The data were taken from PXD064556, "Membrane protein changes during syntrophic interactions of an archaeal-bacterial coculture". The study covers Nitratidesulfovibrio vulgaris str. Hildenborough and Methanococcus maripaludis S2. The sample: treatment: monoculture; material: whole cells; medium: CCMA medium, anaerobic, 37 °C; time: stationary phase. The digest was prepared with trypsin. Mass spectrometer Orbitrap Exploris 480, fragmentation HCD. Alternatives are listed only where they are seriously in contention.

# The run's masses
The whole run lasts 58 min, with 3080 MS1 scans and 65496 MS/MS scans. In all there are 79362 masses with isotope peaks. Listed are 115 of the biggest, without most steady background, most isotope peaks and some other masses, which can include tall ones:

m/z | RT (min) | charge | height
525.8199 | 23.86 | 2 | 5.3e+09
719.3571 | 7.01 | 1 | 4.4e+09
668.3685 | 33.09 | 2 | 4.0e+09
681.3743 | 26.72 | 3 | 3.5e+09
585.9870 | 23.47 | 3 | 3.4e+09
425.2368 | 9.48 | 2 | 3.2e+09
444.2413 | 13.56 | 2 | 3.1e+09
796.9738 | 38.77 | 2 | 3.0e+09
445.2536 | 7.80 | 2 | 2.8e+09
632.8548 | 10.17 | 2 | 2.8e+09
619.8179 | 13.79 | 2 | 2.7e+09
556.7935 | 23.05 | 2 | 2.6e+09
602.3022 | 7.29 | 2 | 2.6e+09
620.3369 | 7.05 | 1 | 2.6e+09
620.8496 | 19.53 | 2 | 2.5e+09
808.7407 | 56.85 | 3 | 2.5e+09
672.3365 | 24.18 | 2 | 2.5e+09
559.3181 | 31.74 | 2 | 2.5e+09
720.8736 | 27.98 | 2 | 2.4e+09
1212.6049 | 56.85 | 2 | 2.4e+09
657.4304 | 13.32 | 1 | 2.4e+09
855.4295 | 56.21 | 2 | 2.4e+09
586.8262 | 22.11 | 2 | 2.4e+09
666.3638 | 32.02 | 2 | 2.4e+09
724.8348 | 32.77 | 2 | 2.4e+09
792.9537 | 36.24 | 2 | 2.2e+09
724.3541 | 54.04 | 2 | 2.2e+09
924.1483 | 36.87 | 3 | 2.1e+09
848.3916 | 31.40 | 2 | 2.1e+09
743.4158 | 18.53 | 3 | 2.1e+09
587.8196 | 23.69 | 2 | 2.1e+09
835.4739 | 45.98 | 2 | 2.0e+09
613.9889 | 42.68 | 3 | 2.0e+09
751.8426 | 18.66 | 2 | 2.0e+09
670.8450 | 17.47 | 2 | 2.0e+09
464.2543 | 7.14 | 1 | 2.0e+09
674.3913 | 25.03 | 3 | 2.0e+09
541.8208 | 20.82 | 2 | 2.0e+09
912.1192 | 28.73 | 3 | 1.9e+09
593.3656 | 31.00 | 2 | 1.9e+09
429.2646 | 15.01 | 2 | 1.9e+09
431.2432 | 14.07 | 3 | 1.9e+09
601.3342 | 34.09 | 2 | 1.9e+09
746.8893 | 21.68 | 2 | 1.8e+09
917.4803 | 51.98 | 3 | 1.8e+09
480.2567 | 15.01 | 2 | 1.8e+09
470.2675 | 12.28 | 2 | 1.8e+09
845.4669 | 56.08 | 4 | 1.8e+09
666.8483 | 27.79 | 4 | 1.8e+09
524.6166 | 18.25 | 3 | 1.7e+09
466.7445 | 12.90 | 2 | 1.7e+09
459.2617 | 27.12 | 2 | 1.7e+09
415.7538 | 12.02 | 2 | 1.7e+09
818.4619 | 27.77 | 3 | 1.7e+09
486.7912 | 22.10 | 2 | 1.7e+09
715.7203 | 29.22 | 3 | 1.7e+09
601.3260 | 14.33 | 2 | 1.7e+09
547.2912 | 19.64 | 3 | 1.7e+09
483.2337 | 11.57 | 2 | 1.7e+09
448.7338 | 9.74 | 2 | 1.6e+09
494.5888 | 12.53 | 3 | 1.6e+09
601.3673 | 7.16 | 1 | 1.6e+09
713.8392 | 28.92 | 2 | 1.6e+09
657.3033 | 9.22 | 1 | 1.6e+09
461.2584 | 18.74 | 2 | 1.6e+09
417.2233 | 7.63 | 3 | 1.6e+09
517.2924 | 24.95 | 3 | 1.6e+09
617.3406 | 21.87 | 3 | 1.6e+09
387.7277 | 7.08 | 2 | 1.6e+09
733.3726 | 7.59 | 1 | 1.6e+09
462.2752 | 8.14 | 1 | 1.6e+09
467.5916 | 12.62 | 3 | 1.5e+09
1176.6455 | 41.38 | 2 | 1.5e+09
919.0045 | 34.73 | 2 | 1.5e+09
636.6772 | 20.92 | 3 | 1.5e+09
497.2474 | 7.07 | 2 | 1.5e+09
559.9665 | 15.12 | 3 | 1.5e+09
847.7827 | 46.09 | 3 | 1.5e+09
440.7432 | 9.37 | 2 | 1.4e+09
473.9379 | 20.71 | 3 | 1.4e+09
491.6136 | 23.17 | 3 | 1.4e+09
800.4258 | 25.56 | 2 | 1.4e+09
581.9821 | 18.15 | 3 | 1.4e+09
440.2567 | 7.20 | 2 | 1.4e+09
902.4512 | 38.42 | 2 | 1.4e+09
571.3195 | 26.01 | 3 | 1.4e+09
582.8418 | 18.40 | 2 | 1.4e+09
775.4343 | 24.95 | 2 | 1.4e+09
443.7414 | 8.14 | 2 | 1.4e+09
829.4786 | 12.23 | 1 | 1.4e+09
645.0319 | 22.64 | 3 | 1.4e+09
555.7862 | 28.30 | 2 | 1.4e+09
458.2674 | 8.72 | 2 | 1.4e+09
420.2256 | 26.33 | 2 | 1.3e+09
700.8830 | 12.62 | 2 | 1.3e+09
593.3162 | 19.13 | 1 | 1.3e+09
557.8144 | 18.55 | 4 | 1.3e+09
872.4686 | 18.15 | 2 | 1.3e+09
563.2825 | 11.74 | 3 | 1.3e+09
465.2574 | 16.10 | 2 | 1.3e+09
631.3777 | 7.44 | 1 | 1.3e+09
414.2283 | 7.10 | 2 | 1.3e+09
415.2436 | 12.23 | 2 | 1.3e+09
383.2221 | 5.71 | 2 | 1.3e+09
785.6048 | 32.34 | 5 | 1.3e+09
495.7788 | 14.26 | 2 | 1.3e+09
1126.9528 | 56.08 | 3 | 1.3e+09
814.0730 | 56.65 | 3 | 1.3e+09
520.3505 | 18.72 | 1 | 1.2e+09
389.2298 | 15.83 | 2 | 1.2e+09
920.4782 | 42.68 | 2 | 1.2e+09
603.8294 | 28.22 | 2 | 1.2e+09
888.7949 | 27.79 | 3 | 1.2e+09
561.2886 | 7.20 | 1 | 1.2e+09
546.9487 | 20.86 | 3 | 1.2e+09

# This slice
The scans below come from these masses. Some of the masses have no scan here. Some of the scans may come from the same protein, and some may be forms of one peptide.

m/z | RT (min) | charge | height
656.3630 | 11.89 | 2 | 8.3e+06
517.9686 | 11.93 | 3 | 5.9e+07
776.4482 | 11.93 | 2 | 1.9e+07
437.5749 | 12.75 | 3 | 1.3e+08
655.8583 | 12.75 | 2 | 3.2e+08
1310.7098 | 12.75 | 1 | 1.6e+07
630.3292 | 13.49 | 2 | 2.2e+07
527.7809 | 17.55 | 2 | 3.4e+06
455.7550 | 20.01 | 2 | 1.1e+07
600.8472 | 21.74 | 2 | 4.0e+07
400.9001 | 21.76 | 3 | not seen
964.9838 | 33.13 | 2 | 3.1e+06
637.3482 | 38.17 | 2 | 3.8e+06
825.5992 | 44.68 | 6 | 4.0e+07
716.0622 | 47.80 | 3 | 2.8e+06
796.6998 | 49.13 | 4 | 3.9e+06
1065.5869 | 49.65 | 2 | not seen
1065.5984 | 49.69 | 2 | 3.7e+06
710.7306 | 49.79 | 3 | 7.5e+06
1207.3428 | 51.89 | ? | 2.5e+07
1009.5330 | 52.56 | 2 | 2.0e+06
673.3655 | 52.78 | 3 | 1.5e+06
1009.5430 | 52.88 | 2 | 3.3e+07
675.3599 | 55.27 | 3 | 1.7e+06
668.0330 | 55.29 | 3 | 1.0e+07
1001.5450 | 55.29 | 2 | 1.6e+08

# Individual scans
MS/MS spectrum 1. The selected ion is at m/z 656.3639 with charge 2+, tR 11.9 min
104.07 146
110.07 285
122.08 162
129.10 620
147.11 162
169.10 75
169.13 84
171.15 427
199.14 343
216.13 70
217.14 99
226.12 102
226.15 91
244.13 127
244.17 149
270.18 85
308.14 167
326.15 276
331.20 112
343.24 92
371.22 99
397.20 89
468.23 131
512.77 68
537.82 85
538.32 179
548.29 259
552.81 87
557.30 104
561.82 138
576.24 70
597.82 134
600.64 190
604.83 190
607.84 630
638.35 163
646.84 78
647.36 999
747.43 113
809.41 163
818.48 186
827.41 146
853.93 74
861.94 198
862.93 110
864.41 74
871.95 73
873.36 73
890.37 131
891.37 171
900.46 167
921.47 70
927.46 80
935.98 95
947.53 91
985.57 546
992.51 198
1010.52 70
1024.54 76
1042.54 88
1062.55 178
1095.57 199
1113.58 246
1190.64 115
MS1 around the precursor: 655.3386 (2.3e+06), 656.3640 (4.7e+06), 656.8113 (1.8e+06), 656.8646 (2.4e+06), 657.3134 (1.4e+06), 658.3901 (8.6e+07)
Best hit: TSHPAIATLGSQK picked at isotope +1
Estimated probability: 65%
Next best: none close
Protein: Methenyltetrahydromethanopterin cyclohydrolase (mch, Q6LY02), if the peptide is right
Fragment matches: 147.11: y1, 985.57: y10, 561.82: y11++, 326.15: b3, 129.10: y1-H2O, 552.81: y11-H2O++, 308.14: b3-H2O, 646.84: parent-H2O++, 110.07: imm. H

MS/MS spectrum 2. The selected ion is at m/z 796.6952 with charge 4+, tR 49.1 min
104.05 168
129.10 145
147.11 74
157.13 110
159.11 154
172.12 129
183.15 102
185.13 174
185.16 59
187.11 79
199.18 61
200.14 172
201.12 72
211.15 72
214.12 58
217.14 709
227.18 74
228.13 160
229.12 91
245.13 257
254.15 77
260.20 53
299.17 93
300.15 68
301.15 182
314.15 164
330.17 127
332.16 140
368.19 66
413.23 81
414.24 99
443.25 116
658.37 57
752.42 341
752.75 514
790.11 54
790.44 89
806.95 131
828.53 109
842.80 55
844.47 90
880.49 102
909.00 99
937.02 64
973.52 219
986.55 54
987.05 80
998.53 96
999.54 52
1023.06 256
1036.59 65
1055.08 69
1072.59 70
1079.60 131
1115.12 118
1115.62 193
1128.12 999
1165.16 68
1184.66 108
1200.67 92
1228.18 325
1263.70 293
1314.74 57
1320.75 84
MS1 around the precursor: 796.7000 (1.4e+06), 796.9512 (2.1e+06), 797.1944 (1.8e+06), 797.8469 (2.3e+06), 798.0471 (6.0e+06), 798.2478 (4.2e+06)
Best hit: MLSVNLASLPIVEEMISRKEDLNIEVIK
Estimated probability: 99%
Next best: none close
Protein: Methenyltetrahydromethanopterin cyclohydrolase (mch, Q6LY02)
Fragment matches: 147.11: y1, 260.20: y2, 828.53: y7, 1072.59: y9, 844.47: y14++, 909.00: y15++, 973.52: y16++, 1023.06: y17++, 1079.60: y18++, 1128.12: y19++, 752.42: y19+++, 1184.66: y20++, 790.11: y20+++, 1228.18: y21++, 1263.70: y22++, 842.80: y22+++, 880.49: y23+++, 245.13: b2, 332.16: b3, 658.37: b6, 129.10: y1-H2O, 314.15: b3-H2O, 413.23: b4-H2O, 217.14: a2, 157.13: int. LA-CO, 159.11: int. SV-CO, 183.15: int. LP-CO, 185.13: int. LA, 187.11: int. SV, 200.14: int. NL-CO, 201.12: int. LS, 211.15: int. LP, 214.12: int. VN, 228.13: int. NL, 229.12: int. VE, 299.17: int. NLA, 301.15: int. SVN, 414.24: int. LSVN, 104.05: imm. M, 752.75: y19+++ M+1, 790.44: y20+++ M+1

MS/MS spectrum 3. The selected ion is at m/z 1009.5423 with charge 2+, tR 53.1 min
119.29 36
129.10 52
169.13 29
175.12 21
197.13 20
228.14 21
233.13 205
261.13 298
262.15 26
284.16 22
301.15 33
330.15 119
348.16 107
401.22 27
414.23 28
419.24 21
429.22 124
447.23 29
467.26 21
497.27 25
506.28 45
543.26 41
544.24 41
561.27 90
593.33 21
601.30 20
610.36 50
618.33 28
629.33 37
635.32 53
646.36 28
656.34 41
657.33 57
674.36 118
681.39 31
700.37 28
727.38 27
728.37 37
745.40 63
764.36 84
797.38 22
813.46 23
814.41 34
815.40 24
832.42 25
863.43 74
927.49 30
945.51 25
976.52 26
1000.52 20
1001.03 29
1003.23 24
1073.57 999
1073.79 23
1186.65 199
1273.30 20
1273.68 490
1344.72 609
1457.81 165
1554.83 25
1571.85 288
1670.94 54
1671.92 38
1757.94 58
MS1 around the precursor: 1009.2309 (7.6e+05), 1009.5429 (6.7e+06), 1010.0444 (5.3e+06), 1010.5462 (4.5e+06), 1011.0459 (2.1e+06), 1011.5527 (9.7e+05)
Best hit: M(+15.99)LSVNLASLPIVEEMISR
Estimated probability: 99%
Next best: none close
Protein: Methenyltetrahydromethanopterin cyclohydrolase (mch, Q6LY02)
Fragment matches: 175.12: y1, 262.15: y2, 506.28: y4, 635.32: y5, 764.36: y6, 863.43: y7, 976.52: y8, 1073.57: y9, 1186.65: y10, 1273.68: y11, 1344.72: y12, 1457.81: y13, 1571.85: y14, 1757.94: y16, 261.13: b2, 348.16: b3, 447.23: b4, 561.27: b5, 674.36: b6, 745.40: b7, 832.42: b8, 945.51: b9, 1554.83: y14-NH3, 197.13: b2-CH4SO, 284.16: b3-CH4SO, 330.15: b3-H2O, 429.22: b4-H2O, 497.27: b5-CH4SO, 543.26: b5-H2O, 610.36: b6-CH4SO, 656.34: b6-H2O, 657.33: b6-NH3, 681.39: b7-CH4SO, 727.38: b7-H2O, 728.37: b7-NH3, 814.41: b8-H2O, 815.40: b8-NH3, 233.13: a2, 419.24: a4, 646.36: a6, 1001.03: parent-NH3++, 228.14: int. NL, 301.15: int. SVN, 414.23: int. LSVN

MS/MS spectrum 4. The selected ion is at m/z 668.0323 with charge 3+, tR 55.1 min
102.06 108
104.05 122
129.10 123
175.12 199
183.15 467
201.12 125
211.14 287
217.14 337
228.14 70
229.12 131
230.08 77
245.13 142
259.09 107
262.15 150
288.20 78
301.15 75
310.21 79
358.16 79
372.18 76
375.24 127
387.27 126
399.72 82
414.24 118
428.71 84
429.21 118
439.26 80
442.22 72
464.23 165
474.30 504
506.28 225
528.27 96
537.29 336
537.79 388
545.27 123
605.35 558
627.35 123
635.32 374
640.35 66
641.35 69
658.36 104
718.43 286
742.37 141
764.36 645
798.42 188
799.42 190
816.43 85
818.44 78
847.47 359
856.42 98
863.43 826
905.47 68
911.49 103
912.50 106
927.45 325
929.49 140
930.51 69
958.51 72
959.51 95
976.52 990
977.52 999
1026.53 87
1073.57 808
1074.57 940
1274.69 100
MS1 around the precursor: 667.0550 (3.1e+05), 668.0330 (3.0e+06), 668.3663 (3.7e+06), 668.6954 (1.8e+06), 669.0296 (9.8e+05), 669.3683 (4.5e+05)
Relative to scan 3, the neutral mass is about 15.99 Da lighter. Recurring here: that scan's y1, y2, y4, y5, y6, y7, y8 and y9. Moved by the same mass: that scan's b2 to 245.13, b6 to 658.36, b8 to 816.43.
Best hit: MLSVNLASLPIVEEMISR
Estimated probability: 99%
Next best: none close
Protein: Methenyltetrahydromethanopterin cyclohydrolase (mch, Q6LY02)
Fragment matches: 175.12: y1, 262.15: y2, 375.24: y3, 506.28: y4, 635.32: y5, 764.36: y6, 863.43: y7, 976.52: y8, 1073.57: y9, 537.29: y9++, 245.13: b2, 658.36: b6, 816.43: b8, 958.51: y8-H2O, 640.35: b6-H2O, 798.42: b8-H2O, 217.14: a2, 183.15: int. LP-CO, 201.12: int. LS, 211.14: int. LP, 228.14: int. NL, 229.12: int. VE, 259.09: int. EE, 301.15: int. SVN, 310.21: int. PIV, 358.16: int. VEE, 414.24: int. LSVN, 439.26: int. PIVE, 102.06: imm. E, 104.05: imm. M, 537.79: y9++ M+1, 799.42: b8-H2O M+1, 977.52: y8 M+1, 1074.57: y9 M+1

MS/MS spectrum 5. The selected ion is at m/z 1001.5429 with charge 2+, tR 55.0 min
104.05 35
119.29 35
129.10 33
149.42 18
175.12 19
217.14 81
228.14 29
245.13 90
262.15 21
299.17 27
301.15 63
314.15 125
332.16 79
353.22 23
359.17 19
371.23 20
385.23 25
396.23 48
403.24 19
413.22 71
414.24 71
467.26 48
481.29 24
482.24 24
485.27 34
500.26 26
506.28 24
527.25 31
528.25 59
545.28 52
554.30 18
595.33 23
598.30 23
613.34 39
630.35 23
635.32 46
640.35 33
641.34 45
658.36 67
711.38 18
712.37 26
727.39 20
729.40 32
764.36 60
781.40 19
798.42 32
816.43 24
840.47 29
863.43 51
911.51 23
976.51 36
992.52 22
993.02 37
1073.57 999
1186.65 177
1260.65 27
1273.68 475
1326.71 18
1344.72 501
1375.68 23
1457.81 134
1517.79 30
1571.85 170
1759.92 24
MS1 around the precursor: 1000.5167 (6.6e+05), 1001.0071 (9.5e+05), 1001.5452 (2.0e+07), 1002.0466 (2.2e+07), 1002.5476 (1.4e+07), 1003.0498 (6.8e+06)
The same neutral mass as scan 4, in a different charge state and at about the same time. Shared peaks include that scan's y1, y2, y4, y5, y6, y7, y8 and y9.
Best hit: MLSVNLASLPIVEEMISR
Estimated probability: 99%
Next best: none close
Protein: Methenyltetrahydromethanopterin cyclohydrolase (mch, Q6LY02)
Fragment matches: 175.12: y1, 262.15: y2, 506.28: y4, 635.32: y5, 764.36: y6, 863.43: y7, 976.51: y8, 1073.57: y9, 1186.65: y10, 1273.68: y11, 1344.72: y12, 1457.81: y13, 1571.85: y14, 245.13: b2, 332.16: b3, 545.28: b5, 658.36: b6, 729.40: b7, 816.43: b8, 1326.71: y12-H2O, 314.15: b3-H2O, 413.22: b4-H2O, 528.25: b5-NH3, 640.35: b6-H2O, 641.34: b6-NH3, 711.38: b7-H2O, 712.37: b7-NH3, 798.42: b8-H2O, 911.51: b9-H2O, 217.14: a2, 228.14: int. NL, 299.17: int. NLA, 301.15: int. SVN, 414.24: int. LSVN, 104.05: imm. M

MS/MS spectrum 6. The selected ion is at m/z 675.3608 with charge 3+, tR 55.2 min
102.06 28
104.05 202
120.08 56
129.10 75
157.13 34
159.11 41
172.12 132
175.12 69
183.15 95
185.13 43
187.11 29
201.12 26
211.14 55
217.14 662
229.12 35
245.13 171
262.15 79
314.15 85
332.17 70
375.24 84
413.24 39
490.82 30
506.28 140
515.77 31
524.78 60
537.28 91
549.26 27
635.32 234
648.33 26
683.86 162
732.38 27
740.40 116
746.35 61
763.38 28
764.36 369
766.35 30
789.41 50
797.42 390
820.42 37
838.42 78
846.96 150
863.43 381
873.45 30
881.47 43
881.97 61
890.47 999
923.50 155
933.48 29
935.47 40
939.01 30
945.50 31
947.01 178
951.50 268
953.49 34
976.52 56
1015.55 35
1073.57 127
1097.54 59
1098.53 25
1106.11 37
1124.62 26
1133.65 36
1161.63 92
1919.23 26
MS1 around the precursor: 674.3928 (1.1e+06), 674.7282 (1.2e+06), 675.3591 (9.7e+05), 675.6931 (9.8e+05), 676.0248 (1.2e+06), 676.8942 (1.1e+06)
Best hit: not identified

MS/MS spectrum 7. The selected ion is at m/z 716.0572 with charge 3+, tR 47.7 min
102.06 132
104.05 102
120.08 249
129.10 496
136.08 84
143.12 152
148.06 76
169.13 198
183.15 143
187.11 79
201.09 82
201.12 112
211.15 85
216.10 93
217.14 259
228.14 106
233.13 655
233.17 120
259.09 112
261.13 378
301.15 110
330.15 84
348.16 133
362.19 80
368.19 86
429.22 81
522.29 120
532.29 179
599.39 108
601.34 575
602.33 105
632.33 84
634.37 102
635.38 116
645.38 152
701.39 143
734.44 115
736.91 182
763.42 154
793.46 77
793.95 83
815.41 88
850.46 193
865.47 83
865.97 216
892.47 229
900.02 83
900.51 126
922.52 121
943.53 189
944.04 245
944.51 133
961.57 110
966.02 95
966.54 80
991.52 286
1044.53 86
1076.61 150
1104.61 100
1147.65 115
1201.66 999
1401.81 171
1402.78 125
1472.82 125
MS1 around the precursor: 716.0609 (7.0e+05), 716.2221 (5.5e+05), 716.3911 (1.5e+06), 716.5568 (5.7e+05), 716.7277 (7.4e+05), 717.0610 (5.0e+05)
Relative to scan 3, this peptide measures about 128.08 Da heavier. The peaks in common include that scan's b2 and b3. Moved by the same mass: that scan's y4 to 634.37 (y5 here), y7 to 991.52 (y8 here), y8 to 1104.61 (y9 here), y9 to 1201.66 (y10 here), y12 to 1472.82 (y13 here).
Best hit: M(+15.99)LSVNLASLPIVEEMISRK
Estimated probability: 90%
Next best: none close
Protein: Methenyltetrahydromethanopterin cyclohydrolase (mch, Q6LY02)
Fragment matches: 634.37: y5, 763.42: y6, 892.47: y7, 991.52: y8, 1104.61: y9, 1201.66: y10, 601.34: y10++, 701.39: y12++, 1472.82: y13, 736.91: y13++, 793.46: y14++, 900.02: y16++, 943.53: y17++, 261.13: b2, 348.16: b3, 129.10: y1-H2O, 330.15: b3-H2O, 429.22: b4-H2O, 233.13: a2, 183.15: int. LP-CO, 187.11: int. SV, 201.12: int. LS, 211.15: int. LP, 228.14: int. NL, 259.09: int. EE, 301.15: int. SVN, 102.06: imm. E, 104.05: imm. M, 944.04: y17++ M+1

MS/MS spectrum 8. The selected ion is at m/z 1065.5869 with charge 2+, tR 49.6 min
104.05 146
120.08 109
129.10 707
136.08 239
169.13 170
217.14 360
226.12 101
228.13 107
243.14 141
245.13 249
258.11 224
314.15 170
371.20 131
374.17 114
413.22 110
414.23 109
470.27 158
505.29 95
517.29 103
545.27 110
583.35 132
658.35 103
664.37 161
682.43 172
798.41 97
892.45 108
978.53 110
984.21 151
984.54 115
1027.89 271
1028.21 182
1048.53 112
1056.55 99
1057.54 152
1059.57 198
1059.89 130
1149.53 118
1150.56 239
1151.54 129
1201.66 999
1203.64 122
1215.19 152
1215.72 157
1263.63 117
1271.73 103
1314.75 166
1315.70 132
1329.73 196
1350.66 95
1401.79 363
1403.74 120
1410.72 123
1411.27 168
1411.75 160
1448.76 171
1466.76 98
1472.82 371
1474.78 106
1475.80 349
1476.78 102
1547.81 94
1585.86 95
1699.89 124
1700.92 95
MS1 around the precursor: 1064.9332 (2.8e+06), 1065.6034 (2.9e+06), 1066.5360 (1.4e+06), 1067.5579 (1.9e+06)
Compared with scan 7, the neutral mass is about 15.99 Da lighter. Shared peaks include that scan's y7, y10 and y13. Moved by the same mass: scan 7's b2 to 245.13.
Best hit: MLSVNLASLPIVEEMISRK
Estimated probability: 90%
Next best: none close
Protein: Methenyltetrahydromethanopterin cyclohydrolase (mch, Q6LY02)
Fragment matches: 892.45: y7, 1201.66: y10, 1314.75: y11, 1401.79: y12, 1472.82: y13, 245.13: b2, 545.27: b5, 658.35: b6, 129.10: y1-H2O, 314.15: b3-H2O, 413.22: b4-H2O, 798.41: b8-H2O, 217.14: a2, 104.05: imm. M

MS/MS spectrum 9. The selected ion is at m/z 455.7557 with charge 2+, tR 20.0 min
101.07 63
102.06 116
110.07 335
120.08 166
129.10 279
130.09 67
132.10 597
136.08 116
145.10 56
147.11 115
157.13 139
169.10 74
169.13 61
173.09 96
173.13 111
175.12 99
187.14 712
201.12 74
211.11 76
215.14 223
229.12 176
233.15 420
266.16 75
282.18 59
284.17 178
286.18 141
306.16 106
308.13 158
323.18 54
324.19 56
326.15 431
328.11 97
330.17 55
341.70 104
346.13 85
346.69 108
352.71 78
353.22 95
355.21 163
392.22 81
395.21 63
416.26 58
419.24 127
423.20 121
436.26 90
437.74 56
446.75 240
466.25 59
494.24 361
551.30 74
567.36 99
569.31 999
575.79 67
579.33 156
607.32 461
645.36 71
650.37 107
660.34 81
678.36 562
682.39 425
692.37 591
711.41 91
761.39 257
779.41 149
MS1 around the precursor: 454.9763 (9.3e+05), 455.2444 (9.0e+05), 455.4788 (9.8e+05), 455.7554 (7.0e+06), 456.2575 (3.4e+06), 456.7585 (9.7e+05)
Best hit: TSHPAIATL
Estimated probability: 99%
Next best: none close
Protein: Methenyltetrahydromethanopterin cyclohydrolase (mch, Q6LY02)
Fragment matches: 132.10: y1, 233.15: y2, 326.15: b3, 423.20: b4, 494.24: b5, 607.32: b6, 678.36: b7, 779.41: b8, 215.14: y2-H2O, 286.18: y3-H2O, 352.71: y7-H2O++, 308.13: b3-H2O, 660.34: b7-H2O, 761.39: b8-H2O, 395.21: a4, 579.33: a6, 650.37: a7, 446.75: parent-H2O++, 145.10: int. AT-CO, 169.10: int. PA, 173.09: int. AT, 282.18: int. PAI, 306.16: int. HPA, 353.22: int. PAIA, 419.24: int. HPAI, 110.07: imm. H

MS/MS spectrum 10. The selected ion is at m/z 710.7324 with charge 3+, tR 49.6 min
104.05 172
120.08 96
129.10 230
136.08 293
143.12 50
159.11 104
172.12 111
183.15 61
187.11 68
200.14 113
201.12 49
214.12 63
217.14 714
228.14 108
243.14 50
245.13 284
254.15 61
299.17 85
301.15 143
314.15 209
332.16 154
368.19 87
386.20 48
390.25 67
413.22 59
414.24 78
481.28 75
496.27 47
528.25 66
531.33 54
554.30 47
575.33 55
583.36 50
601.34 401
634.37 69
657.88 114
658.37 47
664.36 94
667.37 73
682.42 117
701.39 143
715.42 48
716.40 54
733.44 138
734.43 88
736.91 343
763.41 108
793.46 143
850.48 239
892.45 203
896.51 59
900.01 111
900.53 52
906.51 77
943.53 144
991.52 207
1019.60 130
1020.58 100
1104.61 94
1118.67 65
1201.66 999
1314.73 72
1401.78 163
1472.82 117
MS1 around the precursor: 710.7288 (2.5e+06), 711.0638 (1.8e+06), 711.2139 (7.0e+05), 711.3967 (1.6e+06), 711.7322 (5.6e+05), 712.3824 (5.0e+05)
The same neutral mass as scan 8, in a different charge state and at about the same time. Shared peaks include that scan's b2, y7, y10, y11, y12 and y13.
Best hit: MLSVNLASLPIVEEMISRK
Estimated probability: 99%
Next best: none close
Protein: Methenyltetrahydromethanopterin cyclohydrolase (mch, Q6LY02)
Fragment matches: 390.25: y3, 634.37: y5, 763.41: y6, 892.45: y7, 991.52: y8, 496.27: y8++, 1104.61: y9, 1201.66: y10, 601.34: y10++, 1314.73: y11, 657.88: y11++, 1401.78: y12, 701.39: y12++, 1472.82: y13, 736.91: y13++, 793.46: y14++, 850.48: y15++, 900.01: y16++, 943.53: y17++, 245.13: b2, 332.16: b3, 658.37: b6, 129.10: y1-H2O, 314.15: b3-H2O, 413.22: b4-H2O, 528.25: b5-NH3, 217.14: a2, 159.11: int. SV-CO, 187.11: int. SV, 200.14: int. NL-CO, 201.12: int. LS, 214.12: int. VN, 228.14: int. NL, 299.17: int. NLA, 301.15: int. SVN, 414.24: int. LSVN, 104.05: imm. M

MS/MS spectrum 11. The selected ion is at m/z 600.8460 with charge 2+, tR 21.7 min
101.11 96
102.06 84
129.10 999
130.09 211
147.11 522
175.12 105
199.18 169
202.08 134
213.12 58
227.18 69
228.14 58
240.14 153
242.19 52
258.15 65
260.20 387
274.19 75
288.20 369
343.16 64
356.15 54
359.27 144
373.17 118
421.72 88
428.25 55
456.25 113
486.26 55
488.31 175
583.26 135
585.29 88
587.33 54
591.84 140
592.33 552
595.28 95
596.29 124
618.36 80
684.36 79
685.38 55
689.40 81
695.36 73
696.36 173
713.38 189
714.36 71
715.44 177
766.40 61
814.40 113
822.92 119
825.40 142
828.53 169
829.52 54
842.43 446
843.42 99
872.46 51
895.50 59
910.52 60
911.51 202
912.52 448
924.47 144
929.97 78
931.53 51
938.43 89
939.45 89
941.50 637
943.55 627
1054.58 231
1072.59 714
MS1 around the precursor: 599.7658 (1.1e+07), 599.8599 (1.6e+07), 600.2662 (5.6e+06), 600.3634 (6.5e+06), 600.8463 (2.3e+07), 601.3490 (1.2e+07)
Relative to scan 2, the neutral mass is about 1983.07 Da lighter. Recurring here: scan 2's y1, y2 and y9.
Best hit: KEDLNIEVIK
Estimated probability: 99%
Next best: none close
Protein: Methenyltetrahydromethanopterin cyclohydrolase (mch, Q6LY02)
Fragment matches: 147.11: y1, 260.20: y2, 359.27: y3, 488.31: y4, 715.44: y6, 943.55: y8, 1072.59: y9, 258.15: b2, 373.17: b3, 486.26: b4, 713.38: b6, 842.43: b7, 421.72: b7++, 941.50: b8, 1054.58: b9, 129.10: y1-H2O, 130.09: y1-NH3, 242.19: y2-H2O, 240.14: b2-H2O, 356.15: b3-NH3, 696.36: b6-NH3, 825.40: b7-NH3, 924.47: b8-NH3, 101.11: a1, 591.84: parent-H2O++, 592.33: parent-NH3++, 228.14: int. LN, 343.16: int. DLN, 456.25: int. DLNI, 102.06: imm. E
Probable co-eluting peptide: ILSNIDVNNNEELNKASKEVR (4+), giving 175.12: y1, 227.18: b2, 274.19: y2, 428.25: b4, 618.36: y5, 689.40: y6, 931.53: y8

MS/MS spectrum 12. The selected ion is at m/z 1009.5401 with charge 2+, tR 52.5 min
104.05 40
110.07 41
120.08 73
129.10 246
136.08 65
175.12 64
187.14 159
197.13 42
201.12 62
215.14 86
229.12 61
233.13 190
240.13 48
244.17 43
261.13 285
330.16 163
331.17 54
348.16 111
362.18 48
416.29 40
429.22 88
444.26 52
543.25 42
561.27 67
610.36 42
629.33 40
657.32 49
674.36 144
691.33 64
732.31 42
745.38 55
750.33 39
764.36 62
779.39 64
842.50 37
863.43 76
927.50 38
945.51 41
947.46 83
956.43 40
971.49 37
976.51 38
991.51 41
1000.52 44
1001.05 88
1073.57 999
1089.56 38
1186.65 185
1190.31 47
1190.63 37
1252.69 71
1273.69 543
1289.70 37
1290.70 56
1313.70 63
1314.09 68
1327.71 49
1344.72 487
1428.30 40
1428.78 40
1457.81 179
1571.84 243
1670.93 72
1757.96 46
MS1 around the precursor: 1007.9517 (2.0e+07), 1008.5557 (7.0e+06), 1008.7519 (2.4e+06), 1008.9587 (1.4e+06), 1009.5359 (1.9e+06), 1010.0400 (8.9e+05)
Same precursor as scan 3. Recurring here: scan 3's y8, y9, y10, y11, y12, y13, y14 and y16.
Best hit: M(+15.99)LSVNLASLPIVEEMISR
Estimated probability: 99%
Next best: none close
Protein: Methenyltetrahydromethanopterin cyclohydrolase (mch, Q6LY02)
Fragment matches: 175.12: y1, 764.36: y6, 863.43: y7, 976.51: y8, 1073.57: y9, 1186.65: y10, 1273.69: y11, 1344.72: y12, 1457.81: y13, 1571.84: y14, 1670.93: y15, 1757.96: y16, 261.13: b2, 348.16: b3, 561.27: b5, 674.36: b6, 745.38: b7, 945.51: b9, 1327.71: y12-NH3, 197.13: b2-CH4SO, 429.22: b4-H2O, 543.25: b5-H2O, 657.32: b6-NH3, 927.50: b9-H2O, 233.13: a2, 1000.52: parent-H2O++, 201.12: int. LS, 229.12: int. VE, 104.05: imm. M

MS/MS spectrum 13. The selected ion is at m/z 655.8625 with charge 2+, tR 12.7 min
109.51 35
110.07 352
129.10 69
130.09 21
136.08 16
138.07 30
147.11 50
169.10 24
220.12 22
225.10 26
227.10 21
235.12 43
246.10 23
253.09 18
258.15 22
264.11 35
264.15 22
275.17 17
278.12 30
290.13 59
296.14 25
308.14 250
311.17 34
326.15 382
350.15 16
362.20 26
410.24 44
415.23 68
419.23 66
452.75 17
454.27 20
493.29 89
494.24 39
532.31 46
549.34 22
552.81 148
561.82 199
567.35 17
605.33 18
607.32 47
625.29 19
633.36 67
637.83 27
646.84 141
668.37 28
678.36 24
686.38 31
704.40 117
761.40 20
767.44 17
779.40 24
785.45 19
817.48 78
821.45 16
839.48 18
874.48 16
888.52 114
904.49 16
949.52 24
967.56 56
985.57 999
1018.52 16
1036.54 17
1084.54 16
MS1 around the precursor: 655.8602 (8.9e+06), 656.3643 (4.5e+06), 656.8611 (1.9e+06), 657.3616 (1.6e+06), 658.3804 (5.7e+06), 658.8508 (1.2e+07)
Compared with scan 9, the neutral mass is about 400.21 Da heavier. Shared peaks include scan 9's b3, b5, b6, b7 and b8. Shifted by that mass: that scan's y1 to 532.31 (y5 here), y2 to 633.36 (y6 here).
Best hit: TSHPAIATLGSQK
Estimated probability: 99%
Next best: none close
Protein: Methenyltetrahydromethanopterin cyclohydrolase (mch, Q6LY02)
Fragment matches: 147.11: y1, 275.17: y2, 362.20: y3, 419.23: y4, 532.31: y5, 633.36: y6, 704.40: y7, 817.48: y8, 888.52: y9, 985.57: y10, 493.29: y10++, 561.82: y11++, 605.33: y12++, 326.15: b3, 494.24: b5, 607.32: b6, 678.36: b7, 779.40: b8, 1036.54: b11, 129.10: y1-H2O, 130.09: y1-NH3, 258.15: y2-NH3, 686.38: y7-H2O, 967.56: y10-H2O, 552.81: y11-H2O++, 308.14: b3-H2O, 761.40: b8-H2O, 874.48: b9-H2O, 1018.52: b11-H2O, 169.10: int. PA, 225.10: int. SH, 235.12: int. HP, 454.27: int. PAIAT, 567.35: int. PAIATL, 110.07: imm. H

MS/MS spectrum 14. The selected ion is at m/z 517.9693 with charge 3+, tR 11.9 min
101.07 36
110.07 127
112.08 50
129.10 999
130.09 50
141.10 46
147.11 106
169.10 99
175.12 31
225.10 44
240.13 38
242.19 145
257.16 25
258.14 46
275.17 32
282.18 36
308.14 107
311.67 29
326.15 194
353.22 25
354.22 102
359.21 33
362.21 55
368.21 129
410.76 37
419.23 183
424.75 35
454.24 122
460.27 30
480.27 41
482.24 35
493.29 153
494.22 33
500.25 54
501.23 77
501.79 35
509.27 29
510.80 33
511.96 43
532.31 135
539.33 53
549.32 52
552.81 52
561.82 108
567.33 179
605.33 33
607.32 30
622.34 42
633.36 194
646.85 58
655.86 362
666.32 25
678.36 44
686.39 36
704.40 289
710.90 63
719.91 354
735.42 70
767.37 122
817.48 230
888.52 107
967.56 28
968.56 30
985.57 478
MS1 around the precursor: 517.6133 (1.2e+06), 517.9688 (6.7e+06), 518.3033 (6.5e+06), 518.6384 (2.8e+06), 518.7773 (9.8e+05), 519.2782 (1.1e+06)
Against scan 13, this peptide measures about 241.18 Da heavier. Recurring here: that scan's y6, y7, y8, y9, y10, y10++, y11++ and y12++. Moved by the same mass: that scan's b3 to 567.33 (b5 here), b5 to 735.42 (b7 here).
Best hit: IKTSHPAIATLGSQK
Estimated probability: 99%
Next best: none close
Protein: Methenyltetrahydromethanopterin cyclohydrolase (mch, Q6LY02)
Fragment matches: 147.11: y1, 275.17: y2, 362.21: y3, 419.23: y4, 532.31: y5, 633.36: y6, 704.40: y7, 817.48: y8, 888.52: y9, 985.57: y10, 493.29: y10++, 561.82: y11++, 605.33: y12++, 655.86: y13++, 719.91: y14++, 480.27: y14+++, 242.19: b2, 567.33: b5, 735.42: b7, 368.21: b7++, 424.75: b8++, 460.27: b9++, 510.80: b10++, 129.10: y1-H2O, 130.09: y1-NH3, 257.16: y2-H2O, 258.14: y2-NH3, 686.39: y7-H2O, 967.56: y10-H2O, 552.81: y11-H2O++, 646.85: y13-H2O++, 710.90: y14-H2O++, 549.32: b5-H2O, 359.21: b7-H2O++, 501.79: b10-H2O++, 539.33: a5, 511.96: parent-H2O+++, 141.10: int. PA-CO, 169.10: int. PA, 225.10: int. SH, 282.18: int. PAI, 308.14: int. TSH-H2O, 326.15: int. TSH, 353.22: int. PAIA, 454.24: int. KTSH, 101.07: imm. Q, 110.07: imm. H, 968.56: y10-H2O M+1

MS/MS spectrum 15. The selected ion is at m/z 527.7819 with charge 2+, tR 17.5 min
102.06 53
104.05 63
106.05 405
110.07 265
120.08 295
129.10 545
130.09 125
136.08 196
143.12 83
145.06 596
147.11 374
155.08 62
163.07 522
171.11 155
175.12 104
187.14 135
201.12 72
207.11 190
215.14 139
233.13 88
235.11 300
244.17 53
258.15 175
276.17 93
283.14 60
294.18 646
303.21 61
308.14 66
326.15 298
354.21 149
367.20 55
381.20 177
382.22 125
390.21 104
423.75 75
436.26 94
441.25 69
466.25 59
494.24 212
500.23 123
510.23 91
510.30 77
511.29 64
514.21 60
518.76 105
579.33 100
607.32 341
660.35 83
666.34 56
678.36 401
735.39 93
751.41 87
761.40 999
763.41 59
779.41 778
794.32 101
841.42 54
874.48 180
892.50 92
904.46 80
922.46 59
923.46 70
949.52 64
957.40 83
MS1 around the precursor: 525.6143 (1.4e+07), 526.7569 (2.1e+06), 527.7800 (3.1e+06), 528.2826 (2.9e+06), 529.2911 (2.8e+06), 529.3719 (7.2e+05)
Against scan 9, this peptide measures about 144.05 Da heavier. Shared peaks include that scan's b3, b5, b6, b7 and b8.
Best hit: TSHPAIATLGS
Estimated probability: 99%
Next best: none close
Protein: Methenyltetrahydromethanopterin cyclohydrolase (mch, Q6LY02)
Fragment matches: 106.05: y1, 163.07: y2, 326.15: b3, 494.24: b5, 607.32: b6, 678.36: b7, 779.41: b8, 390.21: b8++, 949.52: b10, 145.06: y2-H2O, 258.15: y3-H2O, 308.14: b3-H2O, 660.35: b7-H2O, 761.40: b8-H2O, 381.20: b8-H2O++, 874.48: b9-H2O, 466.25: b10-H2O++, 579.33: a6, 751.41: a8, 143.12: int. LG-CO, 171.11: int. LG, 187.14: int. TL-CO, 215.14: int. TL, 110.07: imm. H

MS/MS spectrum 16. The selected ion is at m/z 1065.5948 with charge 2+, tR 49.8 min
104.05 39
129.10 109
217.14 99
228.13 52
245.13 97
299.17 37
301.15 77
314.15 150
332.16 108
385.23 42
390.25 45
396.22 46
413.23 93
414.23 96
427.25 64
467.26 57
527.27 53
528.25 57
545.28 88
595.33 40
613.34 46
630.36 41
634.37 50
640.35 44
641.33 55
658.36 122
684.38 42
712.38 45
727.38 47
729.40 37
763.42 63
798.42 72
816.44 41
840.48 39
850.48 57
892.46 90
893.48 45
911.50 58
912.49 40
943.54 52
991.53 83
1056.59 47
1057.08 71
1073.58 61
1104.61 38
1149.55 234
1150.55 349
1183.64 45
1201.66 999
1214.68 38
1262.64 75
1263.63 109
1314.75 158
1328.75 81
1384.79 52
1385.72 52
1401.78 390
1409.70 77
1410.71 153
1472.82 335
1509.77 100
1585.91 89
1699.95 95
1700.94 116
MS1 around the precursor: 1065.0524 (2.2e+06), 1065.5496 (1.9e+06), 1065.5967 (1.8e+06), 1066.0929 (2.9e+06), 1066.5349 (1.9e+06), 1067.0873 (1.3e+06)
The same neutral mass as scan 10, at another charge and at about the same time. The peaks in common include that scan's y8, y9, y10, y11, y12, y13, y15++ and y17++.
Best hit: MLSVNLASLPIVEEMISRK
Estimated probability: 99%
Next best: none close
Protein: Methenyltetrahydromethanopterin cyclohydrolase (mch, Q6LY02)
Fragment matches: 390.25: y3, 634.37: y5, 763.42: y6, 892.46: y7, 991.53: y8, 1104.61: y9, 1201.66: y10, 1314.75: y11, 1401.78: y12, 1472.82: y13, 1585.91: y14, 1699.95: y15, 850.48: y15++, 943.54: y17++, 245.13: b2, 332.16: b3, 545.28: b5, 658.36: b6, 729.40: b7, 816.44: b8, 129.10: y1-H2O, 1183.64: y10-H2O, 314.15: b3-H2O, 413.23: b4-H2O, 527.27: b5-H2O, 528.25: b5-NH3, 640.35: b6-H2O, 641.33: b6-NH3, 712.38: b7-NH3, 798.42: b8-H2O, 911.50: b9-H2O, 912.49: b9-NH3, 217.14: a2, 1056.59: parent-H2O++, 1057.08: parent-NH3++, 228.13: int. NL, 299.17: int. NLA, 301.15: int. SVN, 414.23: int. LSVN, 104.05: imm. M, 1700.94: y15 M+1

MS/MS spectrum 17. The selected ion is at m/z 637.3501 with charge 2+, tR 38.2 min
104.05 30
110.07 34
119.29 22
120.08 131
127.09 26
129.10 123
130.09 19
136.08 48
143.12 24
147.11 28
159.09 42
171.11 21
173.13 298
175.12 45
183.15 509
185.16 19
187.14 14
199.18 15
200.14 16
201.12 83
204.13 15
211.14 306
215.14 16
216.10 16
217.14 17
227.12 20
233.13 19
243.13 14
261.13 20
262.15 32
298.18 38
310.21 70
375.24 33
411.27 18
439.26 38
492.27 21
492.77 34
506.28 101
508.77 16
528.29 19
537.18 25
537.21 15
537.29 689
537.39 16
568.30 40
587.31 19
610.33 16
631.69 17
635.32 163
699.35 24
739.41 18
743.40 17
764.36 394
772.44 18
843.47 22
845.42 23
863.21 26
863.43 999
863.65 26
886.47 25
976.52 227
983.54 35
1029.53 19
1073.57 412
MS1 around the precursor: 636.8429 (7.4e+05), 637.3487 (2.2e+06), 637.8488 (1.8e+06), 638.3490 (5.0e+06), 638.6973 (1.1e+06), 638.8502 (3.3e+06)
Against scan 5, this peptide measures about 728.39 Da lighter. Shared peaks include that scan's y1, y2, y4, y5, y6, y7, y8 and y9.
Best hit: SLPIVEEMISR
Estimated probability: 99%
Next best: none close
Protein: Methenyltetrahydromethanopterin cyclohydrolase (mch, Q6LY02)
Fragment matches: 175.12: y1, 262.15: y2, 375.24: y3, 506.28: y4, 635.32: y5, 764.36: y6, 863.43: y7, 976.52: y8, 1073.57: y9, 537.29: y9++, 201.12: b2, 298.18: b3, 411.27: b4, 845.42: y7-H2O, 528.29: y9-H2O++, 173.13: a2, 183.15: int. LP-CO, 211.14: int. LP, 310.21: int. PIV, 439.26: int. PIVE, 568.30: int. PIVEE, 699.35: int. PIVEEM, 104.05: imm. M

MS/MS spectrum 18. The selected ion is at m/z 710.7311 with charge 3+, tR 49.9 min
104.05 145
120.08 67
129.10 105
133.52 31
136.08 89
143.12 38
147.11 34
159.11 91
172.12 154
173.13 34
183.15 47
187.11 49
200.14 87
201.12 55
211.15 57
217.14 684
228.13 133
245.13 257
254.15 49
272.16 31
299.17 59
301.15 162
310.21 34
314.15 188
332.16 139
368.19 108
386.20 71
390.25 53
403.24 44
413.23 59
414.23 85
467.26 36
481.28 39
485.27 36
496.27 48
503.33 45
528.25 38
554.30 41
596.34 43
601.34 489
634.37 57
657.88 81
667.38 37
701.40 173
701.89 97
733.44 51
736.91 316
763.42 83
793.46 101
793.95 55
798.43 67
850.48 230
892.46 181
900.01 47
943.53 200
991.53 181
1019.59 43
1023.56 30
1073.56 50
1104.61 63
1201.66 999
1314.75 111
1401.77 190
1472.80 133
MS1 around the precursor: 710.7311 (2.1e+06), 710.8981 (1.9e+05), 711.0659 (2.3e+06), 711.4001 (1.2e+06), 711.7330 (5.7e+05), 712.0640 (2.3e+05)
The same neutral mass as scan 16, at another charge and at about the same time. The peaks in common include scan 16's y8, y9, y10, y11, y12, y13, y15++ and y17++.
Best hit: MLSVNLASLPIVEEMISRK
Estimated probability: 99%
Next best: none close
Protein: Methenyltetrahydromethanopterin cyclohydrolase (mch, Q6LY02)
Fragment matches: 147.11: y1, 390.25: y3, 503.33: y4, 634.37: y5, 763.42: y6, 892.46: y7, 991.53: y8, 496.27: y8++, 1104.61: y9, 1201.66: y10, 601.34: y10++, 1314.75: y11, 657.88: y11++, 1401.77: y12, 701.40: y12++, 1472.80: y13, 736.91: y13++, 793.46: y14++, 850.48: y15++, 900.01: y16++, 943.53: y17++, 245.13: b2, 332.16: b3, 129.10: y1-H2O, 314.15: b3-H2O, 413.23: b4-H2O, 528.25: b5-NH3, 217.14: a2, 159.11: int. SV-CO, 173.13: int. LS-CO, 183.15: int. LP-CO, 187.11: int. SV, 200.14: int. NL-CO, 201.12: int. LS, 211.15: int. LP, 228.13: int. NL, 254.15: int. LAS-H2O, 272.16: int. LAS, 299.17: int. NLA, 301.15: int. SVN, 310.21: int. PIV, 386.20: int. NLAS, 414.23: int. LSVN, 104.05: imm. M

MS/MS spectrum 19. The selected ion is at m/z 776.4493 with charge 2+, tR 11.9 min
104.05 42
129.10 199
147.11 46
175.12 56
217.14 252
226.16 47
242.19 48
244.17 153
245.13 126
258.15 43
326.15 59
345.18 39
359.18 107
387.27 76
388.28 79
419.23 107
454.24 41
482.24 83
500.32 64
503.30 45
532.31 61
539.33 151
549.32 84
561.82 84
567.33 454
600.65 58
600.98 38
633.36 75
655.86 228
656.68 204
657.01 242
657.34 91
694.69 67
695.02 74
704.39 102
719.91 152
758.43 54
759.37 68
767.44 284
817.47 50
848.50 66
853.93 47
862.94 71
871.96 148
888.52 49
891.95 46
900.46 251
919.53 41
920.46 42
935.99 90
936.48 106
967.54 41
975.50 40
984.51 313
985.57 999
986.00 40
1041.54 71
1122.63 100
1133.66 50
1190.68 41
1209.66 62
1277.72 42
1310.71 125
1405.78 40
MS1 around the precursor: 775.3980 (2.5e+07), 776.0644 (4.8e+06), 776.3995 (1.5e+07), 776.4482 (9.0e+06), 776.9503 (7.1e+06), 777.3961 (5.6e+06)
Same neutral mass as scan 14, in a different charge state and at about the same time. Recurring here: scan 14's y6, y7, y8, y9, y10, y11++, y13++ and y14++.
Best hit: IKTSHPAIATLGSQK
Estimated probability: 99%
Next best: none close
Protein: Methenyltetrahydromethanopterin cyclohydrolase (mch, Q6LY02)
Fragment matches: 147.11: y1, 419.23: y4, 532.31: y5, 633.36: y6, 704.39: y7, 817.47: y8, 888.52: y9, 985.57: y10, 1122.63: y11, 561.82: y11++, 1209.66: y12, 1310.71: y13, 655.86: y13++, 719.91: y14++, 242.19: b2, 567.33: b5, 848.50: b8, 919.53: b9, 1133.66: b11, 1190.68: b12, 1277.72: b13, 1405.78: b14, 129.10: y1-H2O, 258.15: y2-NH3, 345.18: y3-NH3, 967.54: y10-H2O, 549.32: b5-H2O, 539.33: a5, 767.44: parent-H2O++, 326.15: int. TSH, 454.24: int. KTSH

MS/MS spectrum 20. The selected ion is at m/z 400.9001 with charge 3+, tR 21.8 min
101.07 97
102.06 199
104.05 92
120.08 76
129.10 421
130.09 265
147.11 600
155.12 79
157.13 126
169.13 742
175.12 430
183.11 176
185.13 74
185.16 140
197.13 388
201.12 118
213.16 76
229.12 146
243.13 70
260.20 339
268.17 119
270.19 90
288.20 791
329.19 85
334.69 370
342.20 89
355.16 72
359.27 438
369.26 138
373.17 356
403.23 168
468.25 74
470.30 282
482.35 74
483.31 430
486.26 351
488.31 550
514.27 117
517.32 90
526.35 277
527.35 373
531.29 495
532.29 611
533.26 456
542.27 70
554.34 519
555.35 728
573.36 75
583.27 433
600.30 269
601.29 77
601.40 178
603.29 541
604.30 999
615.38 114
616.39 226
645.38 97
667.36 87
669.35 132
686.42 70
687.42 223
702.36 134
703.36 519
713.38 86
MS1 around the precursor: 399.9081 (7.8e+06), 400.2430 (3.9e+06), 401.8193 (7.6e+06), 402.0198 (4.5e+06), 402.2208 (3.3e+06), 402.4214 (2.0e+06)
The same neutral mass as scan 11, in a different charge state and at about the same time. Shared peaks include that scan's b3, b4, b6, y1, y2, y3 and y4.
Best hit: KEDLNIEVIK
Estimated probability: 99%
Next best: none close
Protein: Methenyltetrahydromethanopterin cyclohydrolase (mch, Q6LY02)
Fragment matches: 147.11: y1, 260.20: y2, 359.27: y3, 488.31: y4, 601.40: y5, 373.17: b3, 486.26: b4, 600.30: b5, 713.38: b6, 129.10: y1-H2O, 130.09: y1-NH3, 470.30: y4-H2O, 355.16: b3-H2O, 468.25: b4-H2O, 583.27: b5-NH3, 342.20: int. IEV, 102.06: imm. E
Probable co-eluting peptide: RLVNALQDIR (3+), giving 175.12: y1, 270.19: b2, 288.20: y2, 369.26: b3, 403.23: y3, 483.31: b4, 531.29: y4, 554.34: b5

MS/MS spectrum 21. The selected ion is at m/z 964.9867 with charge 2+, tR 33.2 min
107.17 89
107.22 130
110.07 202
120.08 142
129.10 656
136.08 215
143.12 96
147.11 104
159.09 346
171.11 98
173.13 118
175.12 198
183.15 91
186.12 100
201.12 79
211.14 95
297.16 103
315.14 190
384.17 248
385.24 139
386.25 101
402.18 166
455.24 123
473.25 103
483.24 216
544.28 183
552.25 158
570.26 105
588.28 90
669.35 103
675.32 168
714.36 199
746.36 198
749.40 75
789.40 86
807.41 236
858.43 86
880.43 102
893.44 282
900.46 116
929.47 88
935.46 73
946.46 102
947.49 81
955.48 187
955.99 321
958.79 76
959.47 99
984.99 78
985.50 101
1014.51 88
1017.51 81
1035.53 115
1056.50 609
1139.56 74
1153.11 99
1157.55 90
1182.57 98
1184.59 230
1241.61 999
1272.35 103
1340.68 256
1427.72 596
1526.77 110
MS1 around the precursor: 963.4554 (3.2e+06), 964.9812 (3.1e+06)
Best hit: AGWSVSVGKYFAMGSGPAR picked at isotope +1
Estimated probability: 99%
Next best: none close
Protein: Methenyltetrahydromethanopterin cyclohydrolase (mch, Q6LY02)
Fragment matches: 175.12: y1, 544.28: y6, 675.32: y7, 746.36: y8, 893.44: y9, 1056.50: y10, 1184.59: y11, 1241.61: y12, 1340.68: y13, 1427.72: y14, 714.36: y14++, 1526.77: y15, 807.41: y16++, 900.46: y17++, 315.14: b3, 402.18: b4, 588.28: b6, 1035.53: b10, 384.17: b4-H2O, 483.24: b5-H2O, 570.26: b6-H2O, 669.35: b7-H2O, 1017.51: b10-H2O, 955.48: parent-H2O++, 186.12: int. GK, 120.08: imm. F, 136.08: imm. Y, 159.09: imm. W

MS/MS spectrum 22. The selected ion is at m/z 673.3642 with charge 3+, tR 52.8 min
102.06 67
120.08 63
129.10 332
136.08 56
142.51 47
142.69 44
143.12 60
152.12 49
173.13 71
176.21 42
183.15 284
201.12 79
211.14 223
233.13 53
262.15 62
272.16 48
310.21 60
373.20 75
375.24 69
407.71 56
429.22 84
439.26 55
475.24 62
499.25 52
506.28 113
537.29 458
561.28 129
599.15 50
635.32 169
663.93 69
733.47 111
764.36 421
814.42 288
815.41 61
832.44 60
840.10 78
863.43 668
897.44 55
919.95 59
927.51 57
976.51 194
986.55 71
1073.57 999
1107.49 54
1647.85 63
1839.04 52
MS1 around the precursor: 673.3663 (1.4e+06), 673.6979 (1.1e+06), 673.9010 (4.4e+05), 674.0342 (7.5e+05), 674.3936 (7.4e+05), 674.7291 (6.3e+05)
The same neutral mass as scan 3, in a different charge state and at about the same time. The peaks in common include that scan's b5, y2, y4, y5, y6, y7, y8 and y9.
Best hit: M(+15.99)LSVNLASLPIVEEMISR
Estimated probability: 99%
Next best: none close
Protein: Methenyltetrahydromethanopterin cyclohydrolase (mch, Q6LY02)
Fragment matches: 262.15: y2, 375.24: y3, 506.28: y4, 635.32: y5, 764.36: y6, 863.43: y7, 976.51: y8, 1073.57: y9, 537.29: y9++, 561.28: b5, 429.22: b4-H2O, 814.42: b8-H2O, 815.41: b8-NH3, 927.51: b9-H2O, 233.13: a2, 173.13: int. LS-CO, 183.15: int. LP-CO, 201.12: int. LS, 211.14: int. LP, 310.21: int. PIV, 102.06: imm. E

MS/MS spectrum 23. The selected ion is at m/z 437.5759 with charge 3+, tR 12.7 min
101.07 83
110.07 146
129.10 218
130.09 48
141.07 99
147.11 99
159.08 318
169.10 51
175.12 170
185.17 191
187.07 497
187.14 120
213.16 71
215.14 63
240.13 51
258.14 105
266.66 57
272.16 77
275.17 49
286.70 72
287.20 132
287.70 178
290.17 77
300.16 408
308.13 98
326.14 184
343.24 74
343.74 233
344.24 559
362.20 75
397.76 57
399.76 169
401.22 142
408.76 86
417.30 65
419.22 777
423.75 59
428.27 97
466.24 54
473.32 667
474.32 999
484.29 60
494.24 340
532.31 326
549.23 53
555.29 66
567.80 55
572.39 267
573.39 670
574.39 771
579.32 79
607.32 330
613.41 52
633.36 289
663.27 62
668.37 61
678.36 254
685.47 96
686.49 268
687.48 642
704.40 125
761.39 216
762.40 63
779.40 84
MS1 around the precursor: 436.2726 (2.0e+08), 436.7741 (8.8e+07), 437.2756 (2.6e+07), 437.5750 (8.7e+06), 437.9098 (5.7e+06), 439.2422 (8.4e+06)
The same neutral mass as scan 13, at another charge and at about the same time. Recurring here: scan 13's b8, y1, y2, y3, y4, y5, y6 and y7.
Best hit: TSHPAIATLGSQK
Estimated probability: 99%
Next best: none close
Protein: Methenyltetrahydromethanopterin cyclohydrolase (mch, Q6LY02)
Fragment matches: 147.11: y1, 275.17: y2, 362.20: y3, 419.22: y4, 532.31: y5, 266.66: y5++, 633.36: y6, 704.40: y7, 326.14: b3, 494.24: b5, 607.32: b6, 678.36: b7, 779.40: b8, 129.10: y1-H2O, 130.09: y1-NH3, 258.14: y2-NH3, 401.22: y4-H2O, 484.29: y10-H2O++, 308.13: b3-H2O, 761.39: b8-H2O, 466.24: a5, 579.32: a6, 272.16: int. TLG, 101.07: imm. Q, 110.07: imm. H

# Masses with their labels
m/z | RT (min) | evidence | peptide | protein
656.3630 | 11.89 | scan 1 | TSHPAIATLGSQK picked at isotope +1 (uncertain) | mch, if the peptide is right
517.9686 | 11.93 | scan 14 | IKTSHPAIATLGSQK | mch
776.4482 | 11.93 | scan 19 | IKTSHPAIATLGSQK | mch
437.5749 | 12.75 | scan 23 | TSHPAIATLGSQK | mch
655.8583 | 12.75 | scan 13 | TSHPAIATLGSQK | mch
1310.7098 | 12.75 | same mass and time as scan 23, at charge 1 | TSHPAIATLGSQK | mch
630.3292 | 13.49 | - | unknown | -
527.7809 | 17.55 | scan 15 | TSHPAIATLGS | mch
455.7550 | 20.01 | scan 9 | TSHPAIATL | mch
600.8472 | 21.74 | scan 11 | KEDLNIEVIK | mch
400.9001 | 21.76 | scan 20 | KEDLNIEVIK | mch
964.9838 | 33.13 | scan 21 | AGWSVSVGKYFAMGSGPAR picked at isotope +1 | mch
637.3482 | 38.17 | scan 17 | SLPIVEEMISR | mch
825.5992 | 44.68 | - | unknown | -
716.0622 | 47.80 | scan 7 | M(+15.99)LSVNLASLPIVEEMISRK | mch
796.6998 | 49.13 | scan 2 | MLSVNLASLPIVEEMISRKEDLNIEVIK | mch
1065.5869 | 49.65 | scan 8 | MLSVNLASLPIVEEMISRK | mch
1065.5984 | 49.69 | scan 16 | MLSVNLASLPIVEEMISRK | mch
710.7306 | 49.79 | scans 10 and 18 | MLSVNLASLPIVEEMISRK | mch
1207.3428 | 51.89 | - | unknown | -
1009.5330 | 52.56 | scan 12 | M(+15.99)LSVNLASLPIVEEMISR | mch
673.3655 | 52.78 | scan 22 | M(+15.99)LSVNLASLPIVEEMISR | mch
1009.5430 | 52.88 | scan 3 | M(+15.99)LSVNLASLPIVEEMISR | mch
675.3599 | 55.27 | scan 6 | unknown | -
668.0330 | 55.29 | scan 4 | MLSVNLASLPIVEEMISR | mch
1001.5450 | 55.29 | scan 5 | MLSVNLASLPIVEEMISR | mch

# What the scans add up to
- Scans 2, 3, 4, 5, 7, 8, 9, 10, 11, 12, 13, 14, 15, 16, 17, 18, 19, 20, 21, 22 and 23: 10 peptides of Methenyltetrahydromethanopterin cyclohydrolase (mch, Q6LY02). These scans cover residues 1-28 and 82-115 of its 323 residues. Scan 1 may belong here too.